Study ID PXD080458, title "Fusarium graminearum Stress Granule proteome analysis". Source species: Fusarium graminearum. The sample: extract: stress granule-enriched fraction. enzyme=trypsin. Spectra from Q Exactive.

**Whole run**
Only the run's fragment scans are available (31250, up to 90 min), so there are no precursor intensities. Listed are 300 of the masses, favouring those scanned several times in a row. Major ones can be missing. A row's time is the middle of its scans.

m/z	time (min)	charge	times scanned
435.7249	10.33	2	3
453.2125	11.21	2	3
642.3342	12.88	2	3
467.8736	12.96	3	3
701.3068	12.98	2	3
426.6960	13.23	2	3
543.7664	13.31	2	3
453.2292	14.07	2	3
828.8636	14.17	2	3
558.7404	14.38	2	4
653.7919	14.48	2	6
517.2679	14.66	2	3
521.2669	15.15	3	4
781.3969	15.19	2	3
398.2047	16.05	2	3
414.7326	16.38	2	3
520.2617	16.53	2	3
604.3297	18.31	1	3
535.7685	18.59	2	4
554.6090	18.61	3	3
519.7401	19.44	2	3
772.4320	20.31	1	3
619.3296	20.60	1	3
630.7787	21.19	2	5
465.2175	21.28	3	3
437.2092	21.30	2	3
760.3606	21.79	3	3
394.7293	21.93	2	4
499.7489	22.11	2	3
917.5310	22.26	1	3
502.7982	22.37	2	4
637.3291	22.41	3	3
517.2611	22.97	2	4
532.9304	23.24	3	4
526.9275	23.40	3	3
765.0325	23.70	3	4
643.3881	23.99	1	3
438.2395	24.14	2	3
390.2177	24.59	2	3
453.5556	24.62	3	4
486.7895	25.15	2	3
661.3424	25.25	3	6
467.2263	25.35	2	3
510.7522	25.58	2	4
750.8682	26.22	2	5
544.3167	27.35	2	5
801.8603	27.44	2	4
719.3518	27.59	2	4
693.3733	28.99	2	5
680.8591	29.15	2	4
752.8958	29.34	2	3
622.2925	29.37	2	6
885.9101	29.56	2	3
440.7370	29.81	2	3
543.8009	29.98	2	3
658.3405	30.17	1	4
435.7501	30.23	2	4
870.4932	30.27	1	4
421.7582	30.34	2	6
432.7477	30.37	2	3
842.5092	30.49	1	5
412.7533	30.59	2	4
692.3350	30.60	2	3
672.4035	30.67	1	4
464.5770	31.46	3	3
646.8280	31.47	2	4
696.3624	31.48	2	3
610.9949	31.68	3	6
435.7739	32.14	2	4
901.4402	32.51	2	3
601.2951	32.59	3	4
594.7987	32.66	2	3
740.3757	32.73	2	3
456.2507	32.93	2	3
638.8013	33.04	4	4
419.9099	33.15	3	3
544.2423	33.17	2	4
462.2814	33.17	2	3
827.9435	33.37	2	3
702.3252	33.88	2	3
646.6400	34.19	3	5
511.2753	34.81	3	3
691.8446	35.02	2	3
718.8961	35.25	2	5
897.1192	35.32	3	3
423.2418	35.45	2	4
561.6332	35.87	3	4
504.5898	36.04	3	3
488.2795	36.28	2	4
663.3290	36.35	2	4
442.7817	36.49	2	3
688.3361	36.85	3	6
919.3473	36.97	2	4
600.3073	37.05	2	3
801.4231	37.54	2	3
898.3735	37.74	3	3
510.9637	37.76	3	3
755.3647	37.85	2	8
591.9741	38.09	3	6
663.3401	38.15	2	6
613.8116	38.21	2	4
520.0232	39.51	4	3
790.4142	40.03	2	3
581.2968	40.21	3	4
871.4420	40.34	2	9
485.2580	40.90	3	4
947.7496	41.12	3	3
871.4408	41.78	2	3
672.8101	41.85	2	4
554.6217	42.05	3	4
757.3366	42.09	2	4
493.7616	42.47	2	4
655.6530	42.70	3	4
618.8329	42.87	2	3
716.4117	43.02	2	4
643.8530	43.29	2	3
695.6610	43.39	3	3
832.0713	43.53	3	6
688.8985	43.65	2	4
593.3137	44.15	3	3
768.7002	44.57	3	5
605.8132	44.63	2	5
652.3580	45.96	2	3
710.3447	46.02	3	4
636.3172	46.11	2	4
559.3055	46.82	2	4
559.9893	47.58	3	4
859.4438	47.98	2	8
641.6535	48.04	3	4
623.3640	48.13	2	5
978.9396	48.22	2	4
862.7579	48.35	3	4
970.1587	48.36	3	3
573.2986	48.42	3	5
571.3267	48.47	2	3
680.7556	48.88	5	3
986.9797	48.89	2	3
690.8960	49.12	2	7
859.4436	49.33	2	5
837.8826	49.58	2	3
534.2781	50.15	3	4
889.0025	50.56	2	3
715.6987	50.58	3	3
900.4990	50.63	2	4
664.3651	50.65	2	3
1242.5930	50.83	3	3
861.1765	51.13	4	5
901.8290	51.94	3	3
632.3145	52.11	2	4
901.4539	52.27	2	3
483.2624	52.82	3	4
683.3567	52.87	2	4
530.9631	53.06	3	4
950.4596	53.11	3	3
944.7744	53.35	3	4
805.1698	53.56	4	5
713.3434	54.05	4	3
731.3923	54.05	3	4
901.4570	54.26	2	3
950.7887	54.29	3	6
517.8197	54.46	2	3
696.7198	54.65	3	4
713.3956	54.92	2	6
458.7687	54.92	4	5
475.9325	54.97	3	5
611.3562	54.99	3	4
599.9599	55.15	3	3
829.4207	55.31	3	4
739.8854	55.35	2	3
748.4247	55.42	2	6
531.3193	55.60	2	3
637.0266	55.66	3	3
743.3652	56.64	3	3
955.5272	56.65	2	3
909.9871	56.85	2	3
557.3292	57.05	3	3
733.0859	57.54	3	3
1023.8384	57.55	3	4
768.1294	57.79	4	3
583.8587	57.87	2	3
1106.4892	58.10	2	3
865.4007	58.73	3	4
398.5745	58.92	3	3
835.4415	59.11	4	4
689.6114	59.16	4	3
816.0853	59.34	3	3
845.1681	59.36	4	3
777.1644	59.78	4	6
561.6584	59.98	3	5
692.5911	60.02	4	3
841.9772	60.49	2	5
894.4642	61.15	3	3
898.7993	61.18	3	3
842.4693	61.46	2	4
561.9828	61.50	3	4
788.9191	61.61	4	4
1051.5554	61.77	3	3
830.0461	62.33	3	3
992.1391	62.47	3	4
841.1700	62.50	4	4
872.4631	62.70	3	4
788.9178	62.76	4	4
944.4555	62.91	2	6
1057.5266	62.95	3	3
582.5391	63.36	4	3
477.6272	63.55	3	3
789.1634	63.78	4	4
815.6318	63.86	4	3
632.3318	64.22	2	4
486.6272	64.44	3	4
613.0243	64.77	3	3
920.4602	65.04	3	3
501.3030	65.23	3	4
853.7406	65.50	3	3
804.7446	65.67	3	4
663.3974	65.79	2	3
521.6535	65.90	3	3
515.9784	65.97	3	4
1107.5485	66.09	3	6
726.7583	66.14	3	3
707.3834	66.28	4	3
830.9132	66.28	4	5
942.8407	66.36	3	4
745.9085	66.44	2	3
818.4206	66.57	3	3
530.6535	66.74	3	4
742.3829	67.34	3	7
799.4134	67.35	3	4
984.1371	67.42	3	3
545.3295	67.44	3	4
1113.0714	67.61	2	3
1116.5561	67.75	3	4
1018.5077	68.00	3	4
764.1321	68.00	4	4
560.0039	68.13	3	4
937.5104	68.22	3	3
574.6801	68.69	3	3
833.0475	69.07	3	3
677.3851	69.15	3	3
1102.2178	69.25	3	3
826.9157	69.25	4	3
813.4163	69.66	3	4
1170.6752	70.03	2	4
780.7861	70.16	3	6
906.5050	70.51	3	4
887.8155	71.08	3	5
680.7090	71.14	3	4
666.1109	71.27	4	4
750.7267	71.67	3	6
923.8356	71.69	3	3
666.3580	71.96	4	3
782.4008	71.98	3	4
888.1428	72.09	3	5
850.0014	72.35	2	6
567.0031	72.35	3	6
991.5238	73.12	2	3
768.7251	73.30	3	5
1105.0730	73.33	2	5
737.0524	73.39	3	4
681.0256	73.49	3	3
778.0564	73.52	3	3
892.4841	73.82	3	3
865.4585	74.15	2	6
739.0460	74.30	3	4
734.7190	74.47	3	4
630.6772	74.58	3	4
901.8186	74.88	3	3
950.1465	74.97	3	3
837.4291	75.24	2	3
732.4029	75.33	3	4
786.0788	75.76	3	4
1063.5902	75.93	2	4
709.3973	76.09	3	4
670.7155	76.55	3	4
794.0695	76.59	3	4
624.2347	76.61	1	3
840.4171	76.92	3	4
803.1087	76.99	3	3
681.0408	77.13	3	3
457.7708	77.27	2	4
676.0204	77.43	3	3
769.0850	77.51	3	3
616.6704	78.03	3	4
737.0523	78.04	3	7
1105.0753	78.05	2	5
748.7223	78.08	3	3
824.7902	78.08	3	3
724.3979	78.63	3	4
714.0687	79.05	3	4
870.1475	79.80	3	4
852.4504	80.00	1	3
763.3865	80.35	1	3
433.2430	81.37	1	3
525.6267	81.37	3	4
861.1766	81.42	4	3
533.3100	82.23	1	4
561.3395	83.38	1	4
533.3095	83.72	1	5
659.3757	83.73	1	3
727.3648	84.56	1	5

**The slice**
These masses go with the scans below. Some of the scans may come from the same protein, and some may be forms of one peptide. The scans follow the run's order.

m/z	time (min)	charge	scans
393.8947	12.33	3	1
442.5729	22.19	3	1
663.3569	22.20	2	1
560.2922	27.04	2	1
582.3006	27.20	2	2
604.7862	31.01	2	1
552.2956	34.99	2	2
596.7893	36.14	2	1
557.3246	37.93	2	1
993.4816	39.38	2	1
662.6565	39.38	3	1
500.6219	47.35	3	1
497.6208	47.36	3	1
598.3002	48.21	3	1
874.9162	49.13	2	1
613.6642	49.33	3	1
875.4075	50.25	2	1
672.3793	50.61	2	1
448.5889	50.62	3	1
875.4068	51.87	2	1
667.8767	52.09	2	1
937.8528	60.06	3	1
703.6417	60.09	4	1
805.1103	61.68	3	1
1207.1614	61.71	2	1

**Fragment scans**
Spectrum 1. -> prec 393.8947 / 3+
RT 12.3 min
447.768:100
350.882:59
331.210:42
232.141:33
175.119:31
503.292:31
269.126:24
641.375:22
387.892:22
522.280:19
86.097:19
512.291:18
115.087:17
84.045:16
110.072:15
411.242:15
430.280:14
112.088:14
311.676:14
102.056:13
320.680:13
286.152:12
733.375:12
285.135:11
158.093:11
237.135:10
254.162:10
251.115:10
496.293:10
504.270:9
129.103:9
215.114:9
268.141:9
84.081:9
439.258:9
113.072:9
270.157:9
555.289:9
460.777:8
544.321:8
Explained peaks:
* 175.119 = y1
* 232.141 = y2
* 331.210 = y3
* 430.280 = y4
* 544.321 = y5
* 641.375 = y6
* 447.768 = y8^2
* 350.882 = y9^3
* 286.152 = b2
* 270.157 = b4^2
* 158.093 = y1-NH3
* 215.114 = y2-NH3
* 439.258 = y8-NH3^2
* 268.141 = b2-H2O
* 269.126 = b2-NH3
* 522.280 = b4-NH3
* 733.375 = b6-NH3
* 102.056 = a1
* 387.892 = precursor-H2O^3
* 254.162 = int(RP)
* 84.045 = E-H2O immonium
* 112.088 = R-NH3 immonium
Likeliest peptide: ERPRPNVVGR
Certainty: near certain

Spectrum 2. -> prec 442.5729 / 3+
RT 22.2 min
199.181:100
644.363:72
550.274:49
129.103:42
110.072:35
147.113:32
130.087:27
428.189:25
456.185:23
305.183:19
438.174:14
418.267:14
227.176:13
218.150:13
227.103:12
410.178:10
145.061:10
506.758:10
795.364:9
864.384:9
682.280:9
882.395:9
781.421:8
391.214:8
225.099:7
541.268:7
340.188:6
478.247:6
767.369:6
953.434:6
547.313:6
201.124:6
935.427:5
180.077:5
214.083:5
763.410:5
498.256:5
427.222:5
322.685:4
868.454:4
Explained peaks:
* 147.113 = y1
* 218.150 = y2
* 305.183 = y3
* 418.267 = y4
* 547.313 = y5
* 644.363 = y6
* 322.685 = y6^2
* 781.421 = y7
* 391.214 = y7^2
* 868.454 = y8
* 478.247 = y9^2
* 506.758 = y10^2
* 550.274 = y11^2
* 227.176 = b2
* 129.103 = y1-H2O
* 130.087 = y1-NH3
* 201.124 = y2-NH3
* 763.410 = y7-H2O
* 541.268 = y11-H2O^2
* 199.181 = a2
* 145.061 = int(SG)
* 225.099 = int(SH)
* 227.103 = int(PE)
* 340.188 = int(PEI)
* 427.222 = int(PEIS)
* 498.256 = int(PEISA)
* 110.072 = H immonium
Likeliest peptide: LISGSSHPEISAK
Certainty: near certain

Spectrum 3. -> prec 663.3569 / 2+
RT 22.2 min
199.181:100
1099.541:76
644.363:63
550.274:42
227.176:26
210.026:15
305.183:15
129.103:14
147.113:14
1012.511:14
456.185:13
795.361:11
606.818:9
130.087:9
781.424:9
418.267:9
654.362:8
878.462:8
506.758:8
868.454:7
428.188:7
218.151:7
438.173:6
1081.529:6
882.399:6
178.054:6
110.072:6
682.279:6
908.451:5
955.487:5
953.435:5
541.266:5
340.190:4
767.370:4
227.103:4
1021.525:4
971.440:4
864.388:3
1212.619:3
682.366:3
Same neutral mass as scan 2, in a different charge state and at about the same time. Recurring here: scan 2's y2, y3, y4, y6, y7, y8, y10^2 and y11^2.
Explained peaks:
* 147.113 = y1
* 218.151 = y2
* 305.183 = y3
* 418.267 = y4
* 644.363 = y6
* 781.424 = y7
* 868.454 = y8
* 955.487 = y9
* 1012.511 = y10
* 506.758 = y10^2
* 1099.541 = y11
* 550.274 = y11^2
* 1212.619 = y12
* 606.818 = y12^2
* 227.176 = b2
* 908.451 = b9
* 1021.525 = b10
* 129.103 = y1-H2O
* 130.087 = y1-NH3
* 1081.529 = y11-H2O
* 541.266 = y11-H2O^2
* 199.181 = a2
* 227.103 = int(PE)
* 340.190 = int(PEI)
* 110.072 = H immonium
Likeliest peptide: LISGSSHPEISAK
Certainty: near certain

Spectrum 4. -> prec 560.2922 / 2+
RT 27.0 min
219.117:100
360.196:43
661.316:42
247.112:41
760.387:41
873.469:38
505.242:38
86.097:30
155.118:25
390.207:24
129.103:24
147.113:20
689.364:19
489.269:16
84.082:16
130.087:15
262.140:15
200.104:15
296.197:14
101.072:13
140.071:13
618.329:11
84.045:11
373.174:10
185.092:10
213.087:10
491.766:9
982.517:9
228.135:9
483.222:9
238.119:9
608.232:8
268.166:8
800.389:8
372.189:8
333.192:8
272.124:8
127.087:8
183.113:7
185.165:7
Explained peaks:
* 147.113 = y1
* 262.140 = y2
* 489.269 = y4
* 661.316 = y6
* 760.387 = y7
* 873.469 = y8
* 247.112 = b2
* 360.196 = b3
* 129.103 = y1-H2O
* 130.087 = y1-NH3
* 372.189 = y3-H2O
* 373.174 = y3-NH3
* 183.113 = b2-CH4SO
* 296.197 = b3-CH4SO
* 219.117 = a2
* 228.135 = int(VQ)
* 272.124 = int(VGD)
* 84.045 = Q-NH3 immonium
* 84.082 = K-NH3 immonium
* 86.097 = L/I immonium
* 101.072 = Q immonium
Likeliest peptide: M[Oxidation]VLVGDVQDK
Certainty: very likely

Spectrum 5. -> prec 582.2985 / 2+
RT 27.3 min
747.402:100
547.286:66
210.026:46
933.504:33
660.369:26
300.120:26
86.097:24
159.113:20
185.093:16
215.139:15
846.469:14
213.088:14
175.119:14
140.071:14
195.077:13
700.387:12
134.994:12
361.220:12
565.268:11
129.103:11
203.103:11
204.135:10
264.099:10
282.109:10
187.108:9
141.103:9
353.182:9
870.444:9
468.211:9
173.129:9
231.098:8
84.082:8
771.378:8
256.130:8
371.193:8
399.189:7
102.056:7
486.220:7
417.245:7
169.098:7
Explained peaks:
* 175.119 = y1
* 361.220 = y3
* 547.286 = y5
* 660.369 = y6
* 747.402 = y7
* 846.469 = y8
* 933.504 = y9
* 231.098 = b2
* 213.088 = b2-H2O
* 300.120 = b3-H2O
* 399.189 = b4-H2O
* 486.220 = b5-H2O
* 102.056 = a1
* 203.103 = a2
* 159.113 = int(SV-CO)
* 169.098 = int(SV-H2O)
* 187.108 = int(SV)
* 86.097 = L/I immonium
Likeliest peptide: ETSVSIGESVR
Certainty: near certain

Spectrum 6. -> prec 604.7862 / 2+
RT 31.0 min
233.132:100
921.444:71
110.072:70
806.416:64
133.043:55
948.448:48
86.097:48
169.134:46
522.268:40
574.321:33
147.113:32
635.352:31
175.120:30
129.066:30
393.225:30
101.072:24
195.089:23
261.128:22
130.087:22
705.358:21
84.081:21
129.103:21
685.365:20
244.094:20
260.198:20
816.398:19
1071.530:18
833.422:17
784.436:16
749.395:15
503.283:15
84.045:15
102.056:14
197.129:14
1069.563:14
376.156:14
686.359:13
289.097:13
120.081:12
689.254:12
Explained peaks:
* 147.113 = y1
* 260.198 = y2
* 503.283 = y4
* 574.321 = y5
* 705.358 = y6
* 833.422 = y7
* 948.448 = y8
* 261.128 = b2
* 376.156 = b3
* 129.103 = y1-H2O
* 130.087 = y1-NH3
* 816.398 = y7-NH3
* 522.268 = y9-H2O^2
* 197.129 = b2-CH4SO
* 233.132 = a2
* 84.045 = E-H2O immonium
* 84.081 = K-NH3 immonium
* 86.097 = L/I immonium
* 101.072 = Q immonium
* 102.056 = E immonium
Likeliest peptide: M[Oxidation]LDQMANEIK
Certainty: near certain
Probable second peptide in the scan: AGC[Carbamidomethyl]DGNLEAFR (2+), giving b2 129.066, y1 175.120, b3 289.097, y3 393.225, y5 635.352, y6 749.395, y7 806.416, y8 921.444

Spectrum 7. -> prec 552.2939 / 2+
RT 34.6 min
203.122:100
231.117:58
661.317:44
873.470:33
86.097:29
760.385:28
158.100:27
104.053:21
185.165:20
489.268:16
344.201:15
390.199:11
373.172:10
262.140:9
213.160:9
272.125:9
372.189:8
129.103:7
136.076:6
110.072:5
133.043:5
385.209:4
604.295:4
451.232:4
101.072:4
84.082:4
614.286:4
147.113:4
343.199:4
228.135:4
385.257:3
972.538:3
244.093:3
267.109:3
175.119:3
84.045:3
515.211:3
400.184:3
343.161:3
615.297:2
Against scan 4, the neutral mass is about 16.00 Da lighter. Shared peaks include scan 4's y1, y2, y4, y6, y7 and y8. Moved by the same mass: scan 4's b2 to 231.117, b3 to 344.201.
Explained peaks:
* 147.113 = y1
* 262.140 = y2
* 390.199 = y3
* 489.268 = y4
* 604.295 = y5
* 661.317 = y6
* 760.385 = y7
* 873.470 = y8
* 972.538 = y9
* 231.117 = b2
* 344.201 = b3
* 129.103 = y1-H2O
* 372.189 = y3-H2O
* 373.172 = y3-NH3
* 203.122 = a2
* 185.165 = int(VL-CO)
* 213.160 = int(VL)
* 228.135 = int(VQ)
* 244.093 = int(QD)
* 272.125 = int(VGD)
* 343.161 = int(DVQ)
* 385.209 = int(LVGD)
* 400.184 = int(GDVQ)
* 84.045 = Q-NH3 immonium
* 84.082 = K-NH3 immonium
* 86.097 = L/I immonium
* 101.072 = Q immonium
* 104.053 = M immonium
Likeliest peptide: MVLVGDVQDK
Certainty: near certain

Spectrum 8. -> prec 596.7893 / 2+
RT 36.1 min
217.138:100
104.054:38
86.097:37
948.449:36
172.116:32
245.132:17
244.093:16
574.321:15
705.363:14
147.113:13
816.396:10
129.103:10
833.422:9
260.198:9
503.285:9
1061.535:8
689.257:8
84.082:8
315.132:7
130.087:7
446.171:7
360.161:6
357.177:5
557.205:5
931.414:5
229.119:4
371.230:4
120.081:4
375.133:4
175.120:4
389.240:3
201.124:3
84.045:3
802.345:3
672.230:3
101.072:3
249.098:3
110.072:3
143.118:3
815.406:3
Against scan 6, this peptide measures about 15.99 Da lighter. The peaks in common include that scan's y1, y2, y4, y5, y6, y7 and y8. Moved by the same mass: scan 6's b2 to 245.132, b3 to 360.161.
Explained peaks:
* 147.113 = y1
* 260.198 = y2
* 389.240 = y3
* 503.285 = y4
* 574.321 = y5
* 705.363 = y6
* 833.422 = y7
* 948.449 = y8
* 1061.535 = y9
* 245.132 = b2
* 360.161 = b3
* 129.103 = y1-H2O
* 130.087 = y1-NH3
* 371.230 = y3-H2O
* 815.406 = y7-H2O
* 816.396 = y7-NH3
* 931.414 = y8-NH3
* 217.138 = a2
* 201.124 = int(LD-CO)
* 229.119 = int(LD)
* 244.093 = int(DQ)
* 315.132 = int(ANE)
* 357.177 = int(LDQ)
* 375.133 = int(DQM)
* 446.171 = int(DQMA)
* 84.045 = E-H2O immonium
* 84.082 = K-NH3 immonium
* 86.097 = L/I immonium
* 101.072 = Q immonium
* 104.054 = M immonium
Likeliest peptide: MLDQMANEIK
Certainty: near certain

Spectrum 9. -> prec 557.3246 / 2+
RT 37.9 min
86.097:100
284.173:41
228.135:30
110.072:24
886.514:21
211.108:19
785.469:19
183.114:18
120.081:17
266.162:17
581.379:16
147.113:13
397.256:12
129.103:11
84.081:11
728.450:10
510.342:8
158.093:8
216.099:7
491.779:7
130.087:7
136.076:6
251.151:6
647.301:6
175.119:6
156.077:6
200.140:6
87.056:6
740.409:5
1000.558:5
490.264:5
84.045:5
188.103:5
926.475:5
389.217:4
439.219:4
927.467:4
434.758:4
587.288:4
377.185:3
Explained peaks:
* 147.113 = y1
* 284.173 = y2
* 397.256 = y3
* 510.342 = y4
* 581.379 = y5
* 728.450 = y6
* 785.469 = y7
* 886.514 = y8
* 1000.558 = y9
* 228.135 = b2
* 129.103 = y1-H2O
* 130.087 = y1-NH3
* 266.162 = y2-H2O
* 434.758 = y8-H2O^2
* 491.779 = y9-H2O^2
* 211.108 = b2-NH3
* 587.288 = b6-NH3
* 200.140 = a2
* 188.103 = int(NT-CO)
* 216.099 = int(NT)
* 251.151 = int(IH)
* 377.185 = int(TGFA)
* 389.217 = int(GFAL)
* 84.081 = K-NH3 immonium
* 86.097 = L/I immonium
* 87.056 = N immonium
* 110.072 = H immonium
* 120.081 = F immonium
Likeliest peptide: LNTGFALIHK
Certainty: near certain

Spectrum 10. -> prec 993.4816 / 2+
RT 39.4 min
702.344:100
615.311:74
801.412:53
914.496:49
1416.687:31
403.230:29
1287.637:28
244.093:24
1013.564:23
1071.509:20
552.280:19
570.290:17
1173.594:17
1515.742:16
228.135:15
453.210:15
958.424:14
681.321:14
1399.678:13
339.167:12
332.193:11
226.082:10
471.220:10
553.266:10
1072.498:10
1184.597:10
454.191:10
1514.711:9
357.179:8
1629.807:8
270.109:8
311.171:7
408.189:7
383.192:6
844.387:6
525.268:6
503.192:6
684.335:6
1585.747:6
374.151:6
Explained peaks:
* 332.193 = y4
* 403.230 = y5
* 615.311 = y7
* 702.344 = y8
* 801.412 = y9
* 914.496 = y10
* 1013.564 = y11
* 1173.594 = y12
* 1287.637 = y13
* 1416.687 = y14
* 1515.742 = y15
* 1629.807 = y16
* 244.093 = b2
* 357.179 = b3
* 471.220 = b4
* 570.290 = b5
* 684.335 = y8-H2O
* 226.082 = b2-H2O
* 339.167 = b3-H2O
* 453.210 = b4-H2O
* 454.191 = b4-NH3
* 552.280 = b5-H2O
* 553.266 = b5-NH3
* 681.321 = b6-H2O
* 228.135 = int(NL)
* 374.151 = int(NC[Carbamidomethyl]V)
* 503.192 = int(VENC[Carbamidomethyl])
Likeliest peptide: ENLNVENC[Carbamidomethyl]VIVSPDAGGAK
Certainty: near certain

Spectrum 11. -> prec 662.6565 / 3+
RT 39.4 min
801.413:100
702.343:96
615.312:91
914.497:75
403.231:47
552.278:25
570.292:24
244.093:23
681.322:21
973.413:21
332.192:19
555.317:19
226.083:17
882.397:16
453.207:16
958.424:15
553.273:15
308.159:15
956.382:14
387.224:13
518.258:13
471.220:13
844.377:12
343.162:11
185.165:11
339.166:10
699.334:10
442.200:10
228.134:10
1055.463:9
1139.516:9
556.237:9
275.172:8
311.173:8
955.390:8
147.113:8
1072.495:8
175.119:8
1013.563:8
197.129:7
Same neutral mass as scan 10, in a different charge state and at about the same time. Shared peaks include that scan's b5, y4, y5, y7, y8, y9, y10 and y11.
Explained peaks:
* 147.113 = y1
* 275.172 = y3
* 332.192 = y4
* 403.231 = y5
* 518.258 = y6
* 615.312 = y7
* 308.159 = y7^2
* 702.343 = y8
* 801.413 = y9
* 914.497 = y10
* 1013.563 = y11
* 244.093 = b2
* 471.220 = b4
* 570.292 = b5
* 699.334 = b6
* 973.413 = b8
* 343.162 = y8-NH3^2
* 226.083 = b2-H2O
* 339.166 = b3-H2O
* 453.207 = b4-H2O
* 552.278 = b5-H2O
* 681.322 = b6-H2O
* 955.390 = b8-H2O
* 956.382 = b8-NH3
* 228.134 = int(NL)
Likeliest peptide: ENLNVENC[Carbamidomethyl]VIVSPDAGGAK
Certainty: near certain

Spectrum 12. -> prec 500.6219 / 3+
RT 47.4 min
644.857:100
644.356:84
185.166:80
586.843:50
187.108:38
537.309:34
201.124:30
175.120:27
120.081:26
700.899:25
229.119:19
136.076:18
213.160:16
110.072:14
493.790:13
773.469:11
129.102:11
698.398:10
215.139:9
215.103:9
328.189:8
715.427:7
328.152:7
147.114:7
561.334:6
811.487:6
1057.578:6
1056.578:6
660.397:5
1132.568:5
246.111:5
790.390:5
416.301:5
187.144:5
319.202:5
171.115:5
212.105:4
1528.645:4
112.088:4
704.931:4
Explained peaks:
* 175.120 = y1
* 715.427 = y6
* 493.790 = y9^2
* 537.309 = y10^2
* 586.843 = y11^2
* 644.356 = y12^2
* 700.899 = y13^2
* 213.160 = b2
* 328.189 = b3
* 698.398 = y6-NH3
* 811.487 = y7-NH3
* 185.166 = a2
* 187.108 = int(VS)
* 187.144 = int(TL-CO)
* 201.124 = int(ID-CO)
* 215.103 = int(DV)
* 215.139 = int(TL)
* 229.119 = int(ID)
* 246.111 = int(SGT)
* 112.088 = R-NH3 immonium
* 644.857 = y12^2 13C
Likeliest peptide: VIDVSGTLAEAIRR
Certainty: near certain

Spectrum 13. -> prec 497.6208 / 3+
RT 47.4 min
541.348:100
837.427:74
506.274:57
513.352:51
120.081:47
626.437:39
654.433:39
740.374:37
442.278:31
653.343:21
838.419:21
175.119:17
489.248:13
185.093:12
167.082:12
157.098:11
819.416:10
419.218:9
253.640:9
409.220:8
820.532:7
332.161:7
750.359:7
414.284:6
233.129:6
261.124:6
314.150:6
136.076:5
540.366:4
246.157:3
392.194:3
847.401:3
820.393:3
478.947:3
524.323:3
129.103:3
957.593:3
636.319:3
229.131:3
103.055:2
Explained peaks:
* 175.119 = y1
* 246.157 = y2
* 409.220 = y3
* 506.274 = y4
* 253.640 = y4^2
* 653.343 = y5
* 740.374 = y6
* 837.427 = y7
* 419.218 = y7^2
* 442.278 = b4
* 541.348 = b5
* 654.433 = b6
* 229.131 = y2-NH3
* 392.194 = y3-NH3
* 489.248 = y4-NH3
* 636.319 = y5-NH3
* 819.416 = y7-H2O
* 524.323 = b5-NH3
* 414.284 = a4
* 513.352 = a5
* 626.437 = a6
* 157.098 = int(PS-CO)
* 167.082 = int(PS-H2O)
* 185.093 = int(PS)
* 233.129 = int(PY-CO)
* 261.124 = int(PY)
* 314.150 = int(PSF-H2O)
* 332.161 = int(PSF)
* 120.081 = F immonium
* 136.076 = Y immonium
Likeliest peptide: RITAVIPSFPYAR
Certainty: near certain

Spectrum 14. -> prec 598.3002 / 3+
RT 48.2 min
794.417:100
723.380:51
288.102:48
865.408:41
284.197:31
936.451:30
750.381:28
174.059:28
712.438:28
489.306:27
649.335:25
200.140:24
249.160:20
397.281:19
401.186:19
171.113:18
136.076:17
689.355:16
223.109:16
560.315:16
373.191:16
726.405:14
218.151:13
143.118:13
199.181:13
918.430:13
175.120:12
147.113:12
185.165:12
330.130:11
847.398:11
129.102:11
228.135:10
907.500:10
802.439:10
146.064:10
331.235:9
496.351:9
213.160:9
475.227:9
Explained peaks:
* 147.113 = y1
* 218.151 = y2
* 331.235 = y3
* 489.306 = y5
* 649.335 = y6
* 750.381 = y7
* 865.408 = y8
* 936.451 = y9
* 171.113 = b2
* 284.197 = b3
* 397.281 = b4
* 496.351 = b5
* 726.405 = b7
* 129.102 = y1-H2O
* 200.140 = y2-H2O
* 918.430 = y9-H2O
* 143.118 = a2
* 330.130 = int(VDD)
Likeliest peptide: VAILVDDMADTC[Carbamidomethyl]GTLAK
Certainty: near certain

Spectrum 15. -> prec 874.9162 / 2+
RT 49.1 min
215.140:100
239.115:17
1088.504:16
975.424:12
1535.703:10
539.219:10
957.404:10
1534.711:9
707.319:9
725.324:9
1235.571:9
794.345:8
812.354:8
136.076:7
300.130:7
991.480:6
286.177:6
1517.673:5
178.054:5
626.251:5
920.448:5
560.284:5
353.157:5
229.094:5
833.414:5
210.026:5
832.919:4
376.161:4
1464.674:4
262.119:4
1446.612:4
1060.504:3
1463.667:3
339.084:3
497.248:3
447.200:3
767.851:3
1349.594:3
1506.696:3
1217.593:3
Explained peaks:
* 215.140 = y2
* 286.177 = y3
* 239.115 = b2
* 353.157 = b3
* 539.219 = b5
* 626.251 = b6
* 725.324 = b7
* 812.354 = b8
* 975.424 = b9
* 1088.504 = b10
* 1235.571 = b11
* 1463.667 = b13
* 1534.711 = b14
* 767.851 = b14^2
* 920.448 = y8-NH3
* 707.319 = b7-H2O
* 794.345 = b8-H2O
* 957.404 = b9-H2O
* 1517.673 = b14-NH3
* 1060.504 = a10
* 1506.696 = a14
* 229.094 = int(NN)
* 262.119 = int(FN)
* 300.130 = int(NNA)
* 376.161 = int(FNN)
* 447.200 = int(FNNA)
* 136.076 = Y immonium
* 1464.674 = b13 13C
* 1535.703 = b14 13C
Likeliest peptide: THNGESVSYLFNNAPV
Certainty: near certain

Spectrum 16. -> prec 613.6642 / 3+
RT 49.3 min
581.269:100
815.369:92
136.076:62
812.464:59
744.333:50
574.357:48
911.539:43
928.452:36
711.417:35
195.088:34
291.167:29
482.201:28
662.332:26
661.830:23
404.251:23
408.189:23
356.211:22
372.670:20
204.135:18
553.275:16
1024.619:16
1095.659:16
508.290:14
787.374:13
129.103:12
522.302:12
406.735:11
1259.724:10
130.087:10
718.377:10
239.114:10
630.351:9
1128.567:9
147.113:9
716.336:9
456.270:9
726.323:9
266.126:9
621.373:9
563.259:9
Explained peaks:
* 147.113 = y1
* 204.135 = y2
* 291.167 = y3
* 404.251 = y4
* 574.357 = y6
* 711.417 = y7
* 356.211 = y7^2
* 812.464 = y8
* 406.735 = y8^2
* 911.539 = y9
* 456.270 = y9^2
* 1024.619 = y10
* 1095.659 = y11
* 195.088 = b2
* 266.126 = b3
* 482.201 = b5
* 581.269 = b6
* 744.333 = b7
* 372.670 = b7^2
* 815.369 = b8
* 408.189 = b8^2
* 928.452 = b9
* 1128.567 = b11
* 661.830 = b13^2
* 718.377 = b14^2
* 129.103 = y1-H2O
* 130.087 = y1-NH3
* 563.259 = b6-H2O
* 726.323 = b7-H2O
* 553.275 = a6
* 716.336 = a7
* 787.374 = a8
* 239.114 = int(TH)
* 136.076 = Y immonium
* 662.332 = b13^2 13C
Likeliest peptide: HGASEVYAIVTHGILSGK
Certainty: near certain

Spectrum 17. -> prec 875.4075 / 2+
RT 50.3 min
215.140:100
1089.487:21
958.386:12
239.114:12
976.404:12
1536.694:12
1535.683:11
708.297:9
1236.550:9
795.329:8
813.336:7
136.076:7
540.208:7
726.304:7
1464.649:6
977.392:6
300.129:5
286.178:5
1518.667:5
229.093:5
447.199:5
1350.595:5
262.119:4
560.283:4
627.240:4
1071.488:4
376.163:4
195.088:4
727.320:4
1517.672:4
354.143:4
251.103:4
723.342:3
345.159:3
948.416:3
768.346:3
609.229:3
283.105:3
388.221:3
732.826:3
Against scan 15, this peptide measures about 0.98 Da heavier. The peaks in common include that scan's b2, y2 and y3. Shifted by that mass: that scan's b3 to 354.143, b5 to 540.208, b6 to 627.240, b7 to 726.304, b8 to 813.336.
Explained peaks:
* 215.140 = y2
* 286.178 = y3
* 239.114 = b2
* 354.143 = b3
* 540.208 = b5
* 627.240 = b6
* 726.304 = b7
* 813.336 = b8
* 976.404 = b9
* 1089.487 = b10
* 1236.550 = b11
* 1350.595 = b12
* 1464.649 = b13
* 732.826 = b13^2
* 1535.683 = b14
* 768.346 = b14^2
* 609.229 = b6-H2O
* 708.297 = b7-H2O
* 795.329 = b8-H2O
* 958.386 = b9-H2O
* 1071.488 = b10-H2O
* 1517.672 = b14-H2O
* 1518.667 = b14-NH3
* 948.416 = a9
* 229.093 = int(NN)
* 251.103 = int(SY)
* 262.119 = int(FN)
* 300.129 = int(NNA)
* 376.163 = int(FNN)
* 447.199 = int(FNNA)
* 136.076 = Y immonium
* 1536.694 = b14 13C
Likeliest peptide: THN[Deamidated]GESVSYLFNNAPV
Certainty: near certain

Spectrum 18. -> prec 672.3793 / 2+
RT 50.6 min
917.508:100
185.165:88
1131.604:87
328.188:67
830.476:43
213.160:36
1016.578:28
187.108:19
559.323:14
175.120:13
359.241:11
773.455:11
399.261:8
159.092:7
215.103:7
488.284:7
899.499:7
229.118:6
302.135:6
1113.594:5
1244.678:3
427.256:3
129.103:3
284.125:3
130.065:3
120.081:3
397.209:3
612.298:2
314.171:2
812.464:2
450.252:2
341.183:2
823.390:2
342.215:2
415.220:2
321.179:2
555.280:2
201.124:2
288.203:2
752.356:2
Relative to scan 12, the neutral mass is about 156.10 Da lighter. The peaks in common include scan 12's b2, b3 and y1. Moved by the same mass: that scan's y6 to 559.323 (y5 here).
Explained peaks:
* 175.120 = y1
* 288.203 = y2
* 359.241 = y3
* 488.284 = y4
* 559.323 = y5
* 773.455 = y7
* 830.476 = y8
* 917.508 = y9
* 1016.578 = y10
* 1131.604 = y11
* 1244.678 = y12
* 213.160 = b2
* 328.188 = b3
* 427.256 = b4
* 342.215 = y3-NH3
* 812.464 = y8-H2O
* 899.499 = y9-H2O
* 450.252 = y9-H2O^2
* 1113.594 = y11-H2O
* 185.165 = a2
* 399.261 = a4
* 187.108 = int(VS)
* 201.124 = int(ID-CO)
* 215.103 = int(DV)
* 229.118 = int(ID)
* 284.125 = int(DVS-H2O)
* 302.135 = int(DVS)
* 314.171 = int(LAE)
* 415.220 = int(IDVS)
Likeliest peptide: VIDVSGTLAEAIR
Certainty: near certain

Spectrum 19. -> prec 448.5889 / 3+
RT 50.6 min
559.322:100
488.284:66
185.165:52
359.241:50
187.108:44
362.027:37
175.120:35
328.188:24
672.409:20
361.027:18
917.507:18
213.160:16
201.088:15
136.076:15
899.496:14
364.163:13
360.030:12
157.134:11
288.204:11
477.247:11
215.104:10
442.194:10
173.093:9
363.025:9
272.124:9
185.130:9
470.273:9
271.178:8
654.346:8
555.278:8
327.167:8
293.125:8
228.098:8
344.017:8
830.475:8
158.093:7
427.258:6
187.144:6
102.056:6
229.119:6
Same neutral mass as scan 18, at another charge and at about the same time. The peaks in common include that scan's b4, y1, y2, y3, y4, y5, y8 and y9.
Explained peaks:
* 175.120 = y1
* 288.204 = y2
* 359.241 = y3
* 488.284 = y4
* 559.322 = y5
* 672.409 = y6
* 830.475 = y8
* 917.507 = y9
* 213.160 = b2
* 328.188 = b3
* 427.258 = b4
* 158.093 = y1-NH3
* 271.178 = y2-NH3
* 470.273 = y4-H2O
* 899.496 = y9-H2O
* 654.346 = b7-H2O
* 185.165 = a2
* 157.134 = int(LA-CO)
* 173.093 = int(AE-CO)
* 185.130 = int(LA)
* 187.108 = int(VS)
* 201.088 = int(AE)
* 215.104 = int(DV)
* 229.119 = int(ID)
* 272.124 = int(AEA)
* 102.056 = E immonium
Likeliest peptide: VIDVSGTLAEAIR
Certainty: near certain

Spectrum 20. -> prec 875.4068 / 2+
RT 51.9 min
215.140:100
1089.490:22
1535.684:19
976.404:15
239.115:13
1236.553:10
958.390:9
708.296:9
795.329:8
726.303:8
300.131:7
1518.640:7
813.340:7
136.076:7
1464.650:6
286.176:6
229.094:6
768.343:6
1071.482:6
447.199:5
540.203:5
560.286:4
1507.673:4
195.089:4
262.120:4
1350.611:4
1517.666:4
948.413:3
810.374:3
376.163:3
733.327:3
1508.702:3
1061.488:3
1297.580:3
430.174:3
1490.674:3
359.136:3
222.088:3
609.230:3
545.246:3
Same precursor as scan 17, but 2 min later. Recurring here: scan 17's b10, b11, b12, b13, b14, b14^2, y2 and y3.
Explained peaks:
* 215.140 = y2
* 286.176 = y3
* 239.115 = b2
* 540.203 = b5
* 726.303 = b7
* 813.340 = b8
* 976.404 = b9
* 1089.490 = b10
* 545.246 = b10^2
* 1236.553 = b11
* 1350.611 = b12
* 1464.650 = b13
* 1535.684 = b14
* 768.343 = b14^2
* 609.230 = b6-H2O
* 708.296 = b7-H2O
* 795.329 = b8-H2O
* 958.390 = b9-H2O
* 1071.482 = b10-H2O
* 1517.666 = b14-H2O
* 1518.640 = b14-NH3
* 948.413 = a9
* 1061.488 = a10
* 229.094 = int(NN)
* 262.120 = int(FN)
* 300.131 = int(NNA)
* 376.163 = int(FNN)
* 447.199 = int(FNNA)
* 136.076 = Y immonium
Likeliest peptide: THN[Deamidated]GESVSYLFNNAPV
Certainty: very likely

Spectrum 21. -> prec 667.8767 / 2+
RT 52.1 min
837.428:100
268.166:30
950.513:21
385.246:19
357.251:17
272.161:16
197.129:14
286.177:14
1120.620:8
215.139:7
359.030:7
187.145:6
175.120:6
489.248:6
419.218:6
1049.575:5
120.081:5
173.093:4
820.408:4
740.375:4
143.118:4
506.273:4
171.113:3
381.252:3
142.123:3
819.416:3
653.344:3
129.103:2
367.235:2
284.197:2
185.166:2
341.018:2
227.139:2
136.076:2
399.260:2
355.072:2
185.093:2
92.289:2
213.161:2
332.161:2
Relative to scan 13, this peptide measures about 156.10 Da lighter. Recurring here: scan 13's y1, y4, y5, y6, y7 and y7^2. Shifted by that mass: that scan's b4 to 286.177 (b3 here), b5 to 385.246 (b4 here).
Explained peaks:
* 175.120 = y1
* 506.273 = y4
* 653.344 = y5
* 740.375 = y6
* 837.428 = y7
* 419.218 = y7^2
* 950.513 = y8
* 1049.575 = y9
* 1120.620 = y10
* 215.139 = b2
* 286.177 = b3
* 385.246 = b4
* 489.248 = y4-NH3
* 819.416 = y7-H2O
* 820.408 = y7-NH3
* 197.129 = b2-H2O
* 268.166 = b3-H2O
* 367.235 = b4-H2O
* 187.145 = a2
* 357.251 = a4
* 143.118 = int(AV-CO)
* 171.113 = int(AV)
* 173.093 = int(TA)
* 185.093 = int(PS)
* 185.166 = int(VI-CO)
* 213.161 = int(VI)
* 272.161 = int(TAV)
* 284.197 = int(AVI)
* 332.161 = int(PSF)
* 381.252 = int(AVIP)
* 120.081 = F immonium
* 136.076 = Y immonium
Likeliest peptide: ITAVIPSFPYAR
Certainty: near certain

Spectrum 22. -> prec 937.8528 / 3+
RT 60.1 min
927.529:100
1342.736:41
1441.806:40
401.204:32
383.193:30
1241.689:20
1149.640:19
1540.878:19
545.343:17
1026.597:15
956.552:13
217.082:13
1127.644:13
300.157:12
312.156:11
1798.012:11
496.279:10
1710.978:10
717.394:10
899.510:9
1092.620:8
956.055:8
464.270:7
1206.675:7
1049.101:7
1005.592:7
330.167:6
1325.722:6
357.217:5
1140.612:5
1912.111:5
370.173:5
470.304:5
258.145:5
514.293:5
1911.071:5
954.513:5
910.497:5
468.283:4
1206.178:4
Explained peaks:
* 545.343 = y4
* 717.394 = y6
* 927.529 = y8
* 464.270 = y8^2
* 1026.597 = y9
* 1127.644 = y10
* 1241.689 = y11
* 1342.736 = y12
* 1441.806 = y13
* 1540.878 = y14
* 1710.978 = y16
* 1798.012 = y17
* 899.510 = y17^2
* 956.055 = y18^2
* 1005.592 = y19^2
* 1049.101 = y20^2
* 1092.620 = y21^2
* 1149.640 = y22^2
* 1206.178 = y23^2
* 300.157 = b3
* 401.204 = b4
* 514.293 = b5
* 910.497 = y8-NH3
* 1325.722 = y12-NH3
* 383.193 = b4-H2O
* 496.279 = b5-H2O
* 217.082 = int(DT)
* 258.145 = int(LSG)
* 312.156 = int(IDT-H2O)
* 330.167 = int(IDT)
* 357.217 = int(DKI)
* 956.552 = y18^2 13C
* 1206.675 = y23^2 13C
Likeliest peptide: AIDTINSSVLSGLVVTNTVPLGDKIER
Certainty: near certain

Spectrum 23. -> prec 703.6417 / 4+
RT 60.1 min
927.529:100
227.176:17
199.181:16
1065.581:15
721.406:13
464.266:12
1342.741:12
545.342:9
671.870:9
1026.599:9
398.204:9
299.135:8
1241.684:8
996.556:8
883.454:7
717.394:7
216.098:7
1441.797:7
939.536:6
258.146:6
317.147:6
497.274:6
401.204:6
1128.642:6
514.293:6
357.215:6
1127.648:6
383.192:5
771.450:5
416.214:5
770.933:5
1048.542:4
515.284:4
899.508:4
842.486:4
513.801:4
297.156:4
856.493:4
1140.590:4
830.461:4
Same neutral mass as scan 22, in a different charge state and at about the same time. Recurring here: that scan's y8, y8^2, y9, y10, y11, y12, y13 and y17^2.
Explained peaks:
* 545.342 = y4
* 717.394 = y6
* 830.461 = y7
* 927.529 = y8
* 464.266 = y8^2
* 1026.599 = y9
* 513.801 = y9^2
* 1127.648 = y10
* 1241.684 = y11
* 1342.741 = y12
* 671.870 = y12^2
* 1441.797 = y13
* 721.406 = y13^2
* 770.933 = y14^2
* 899.508 = y17^2
* 401.204 = b4
* 514.293 = b5
* 383.192 = b4-H2O
* 883.454 = b9-H2O
* 996.556 = b10-H2O
* 1140.590 = b12-H2O
* 216.098 = int(TN)
* 258.146 = int(LSG)
* 299.135 = int(TNT-H2O)
* 317.147 = int(TNT)
* 357.215 = int(DKI)
* 416.214 = int(TINS)
* 1128.642 = y10 13C
Likeliest peptide: AIDTINSSVLSGLVVTNTVPLGDKIER
Certainty: near certain

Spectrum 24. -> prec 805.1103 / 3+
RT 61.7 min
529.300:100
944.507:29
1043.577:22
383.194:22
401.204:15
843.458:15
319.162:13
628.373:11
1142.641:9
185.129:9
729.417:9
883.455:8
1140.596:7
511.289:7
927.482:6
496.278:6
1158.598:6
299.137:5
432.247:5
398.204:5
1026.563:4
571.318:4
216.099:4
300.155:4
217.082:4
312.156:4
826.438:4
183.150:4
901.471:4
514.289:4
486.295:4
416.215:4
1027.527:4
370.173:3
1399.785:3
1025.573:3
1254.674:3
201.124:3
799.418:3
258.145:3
Against scan 22, this peptide measures about 398.23 Da lighter. The peaks in common include that scan's b3, b4 and b5. Moved by the same mass: scan 22's y6 to 319.162 (y3 here), y8 to 529.300 (y5 here), y9 to 628.373 (y6 here), y10 to 729.417 (y7 here), y11 to 843.458 (y8 here).
Explained peaks:
* 319.162 = y3
* 432.247 = y4
* 529.300 = y5
* 628.373 = y6
* 729.417 = y7
* 843.458 = y8
* 944.507 = y9
* 1043.577 = y10
* 1142.641 = y11
* 1399.785 = y14
* 185.129 = b2
* 300.155 = b3
* 401.204 = b4
* 514.289 = b5
* 901.471 = b9
* 1158.598 = b12
* 511.289 = y5-H2O
* 826.438 = y8-NH3
* 927.482 = y9-NH3
* 1025.573 = y10-H2O
* 383.194 = b4-H2O
* 496.278 = b5-H2O
* 883.455 = b9-H2O
* 1140.596 = b12-H2O
* 486.295 = a5
* 201.124 = int(LS)
* 216.099 = int(TN)
* 217.082 = int(DT)
* 258.145 = int(LSG)
* 416.215 = int(TINS)
Likeliest peptide: AIDTINSSVLSGLVVTNTVPLGDK
Certainty: near certain

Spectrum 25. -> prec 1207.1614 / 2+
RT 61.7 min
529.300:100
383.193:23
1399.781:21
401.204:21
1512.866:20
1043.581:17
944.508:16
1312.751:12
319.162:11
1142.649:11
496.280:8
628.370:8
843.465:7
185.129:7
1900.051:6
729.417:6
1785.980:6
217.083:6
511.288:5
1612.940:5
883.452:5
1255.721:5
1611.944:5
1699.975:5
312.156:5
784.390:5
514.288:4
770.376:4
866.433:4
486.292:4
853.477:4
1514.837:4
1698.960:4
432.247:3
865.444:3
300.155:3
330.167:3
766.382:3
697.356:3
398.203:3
The same neutral mass as scan 24, at another charge and at about the same time. Recurring here: that scan's y5, y6, y7, y8, y9, y10, y11 and y14.
Explained peaks:
* 319.162 = y3
* 432.247 = y4
* 529.300 = y5
* 628.370 = y6
* 729.417 = y7
* 843.465 = y8
* 944.508 = y9
* 1043.581 = y10
* 1142.649 = y11
* 1255.721 = y12
* 1312.751 = y13
* 1399.781 = y14
* 1512.866 = y15
* 1611.944 = y16
* 1698.960 = y17
* 1900.051 = y19
* 185.129 = b2
* 300.155 = b3
* 401.204 = b4
* 514.288 = b5
* 1785.980 = b18
* 511.288 = y5-H2O
* 383.193 = b4-H2O
* 496.280 = b5-H2O
* 697.356 = b7-H2O
* 784.390 = b8-H2O
* 883.452 = b9-H2O
* 486.292 = a5
* 217.083 = int(DT)
* 312.156 = int(IDT-H2O)
* 330.167 = int(IDT)
* 1612.940 = y16 13C
* 1699.975 = y17 13C
Likeliest peptide: AIDTINSSVLSGLVVTNTVPLGDK
Certainty: near certain

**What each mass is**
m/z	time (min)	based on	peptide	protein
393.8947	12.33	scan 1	ERPRPNVVGR	ribose-phosphate diphosphokinase (A0A2H3GYN4)
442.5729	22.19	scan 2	LISGSSHPEISAK	ribose-phosphate diphosphokinase (A0A2H3GYN4)
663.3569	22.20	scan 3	LISGSSHPEISAK	ribose-phosphate diphosphokinase (A0A2H3GYN4)
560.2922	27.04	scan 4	M[Oxidation]VLVGDVQDK	ribose-phosphate diphosphokinase (A0A2H3GYN4)
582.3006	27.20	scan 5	ETSVSIGESVR	ribose-phosphate diphosphokinase (A0A2H3GYN4)
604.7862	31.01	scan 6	M[Oxidation]LDQMANEIK	ribose-phosphate diphosphokinase (A0A2H3GYN4)
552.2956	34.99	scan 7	MVLVGDVQDK	ribose-phosphate diphosphokinase (A0A2H3GYN4)
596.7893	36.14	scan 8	MLDQMANEIK	ribose-phosphate diphosphokinase (A0A2H3GYN4)
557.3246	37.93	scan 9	LNTGFALIHK	ribose-phosphate diphosphokinase (A0A2H3GYN4)
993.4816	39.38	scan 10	ENLNVENC[Carbamidomethyl]VIVSPDAGGAK	ribose-phosphate diphosphokinase (A0A2H3GYN4)
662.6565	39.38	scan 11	ENLNVENC[Carbamidomethyl]VIVSPDAGGAK	ribose-phosphate diphosphokinase (A0A2H3GYN4)
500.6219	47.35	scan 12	VIDVSGTLAEAIRR	ribose-phosphate diphosphokinase (A0A2H3GYN4)
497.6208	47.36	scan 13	RITAVIPSFPYAR	ribose-phosphate diphosphokinase (A0A2H3GYN4)
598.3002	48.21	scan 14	VAILVDDMADTC[Carbamidomethyl]GTLAK	ribose-phosphate diphosphokinase (A0A2H3GYN4)
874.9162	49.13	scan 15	THNGESVSYLFNNAPV	ribose-phosphate diphosphokinase (A0A2H3GYN4)
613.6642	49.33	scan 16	HGASEVYAIVTHGILSGK	ribose-phosphate diphosphokinase (A0A2H3GYN4)
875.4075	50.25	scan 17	THN[Deamidated]GESVSYLFNNAPV	ribose-phosphate diphosphokinase (A0A2H3GYN4)
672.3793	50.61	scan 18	VIDVSGTLAEAIR	ribose-phosphate diphosphokinase (A0A2H3GYN4)
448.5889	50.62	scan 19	VIDVSGTLAEAIR	ribose-phosphate diphosphokinase (A0A2H3GYN4)
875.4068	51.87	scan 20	THN[Deamidated]GESVSYLFNNAPV	ribose-phosphate diphosphokinase (A0A2H3GYN4)
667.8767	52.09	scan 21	ITAVIPSFPYAR	ribose-phosphate diphosphokinase (A0A2H3GYN4)
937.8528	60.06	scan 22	AIDTINSSVLSGLVVTNTVPLGDKIER	ribose-phosphate diphosphokinase (A0A2H3GYN4)
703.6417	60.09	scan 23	AIDTINSSVLSGLVVTNTVPLGDKIER	ribose-phosphate diphosphokinase (A0A2H3GYN4)
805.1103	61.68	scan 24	AIDTINSSVLSGLVVTNTVPLGDK	ribose-phosphate diphosphokinase (A0A2H3GYN4)
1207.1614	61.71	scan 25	AIDTINSSVLSGLVVTNTVPLGDK	ribose-phosphate diphosphokinase (A0A2H3GYN4)

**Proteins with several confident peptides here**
- Scans 1, 2, 3, 4, 5, 6, 7, 8, 9, 10, 11, 12, 13, 14, 15, 16, 17, 18, 19, 20, 21, 22, 23, 24 and 25: 16 peptides of ribose-phosphate diphosphokinase (FUG_LOCUS89529, A0A2H3GYN4, Gibberella zeae). These scans cover residues 1-23, 44-54, 90-102, 163-181, 190-236, 244-288 and 294-323 of its 323 residues.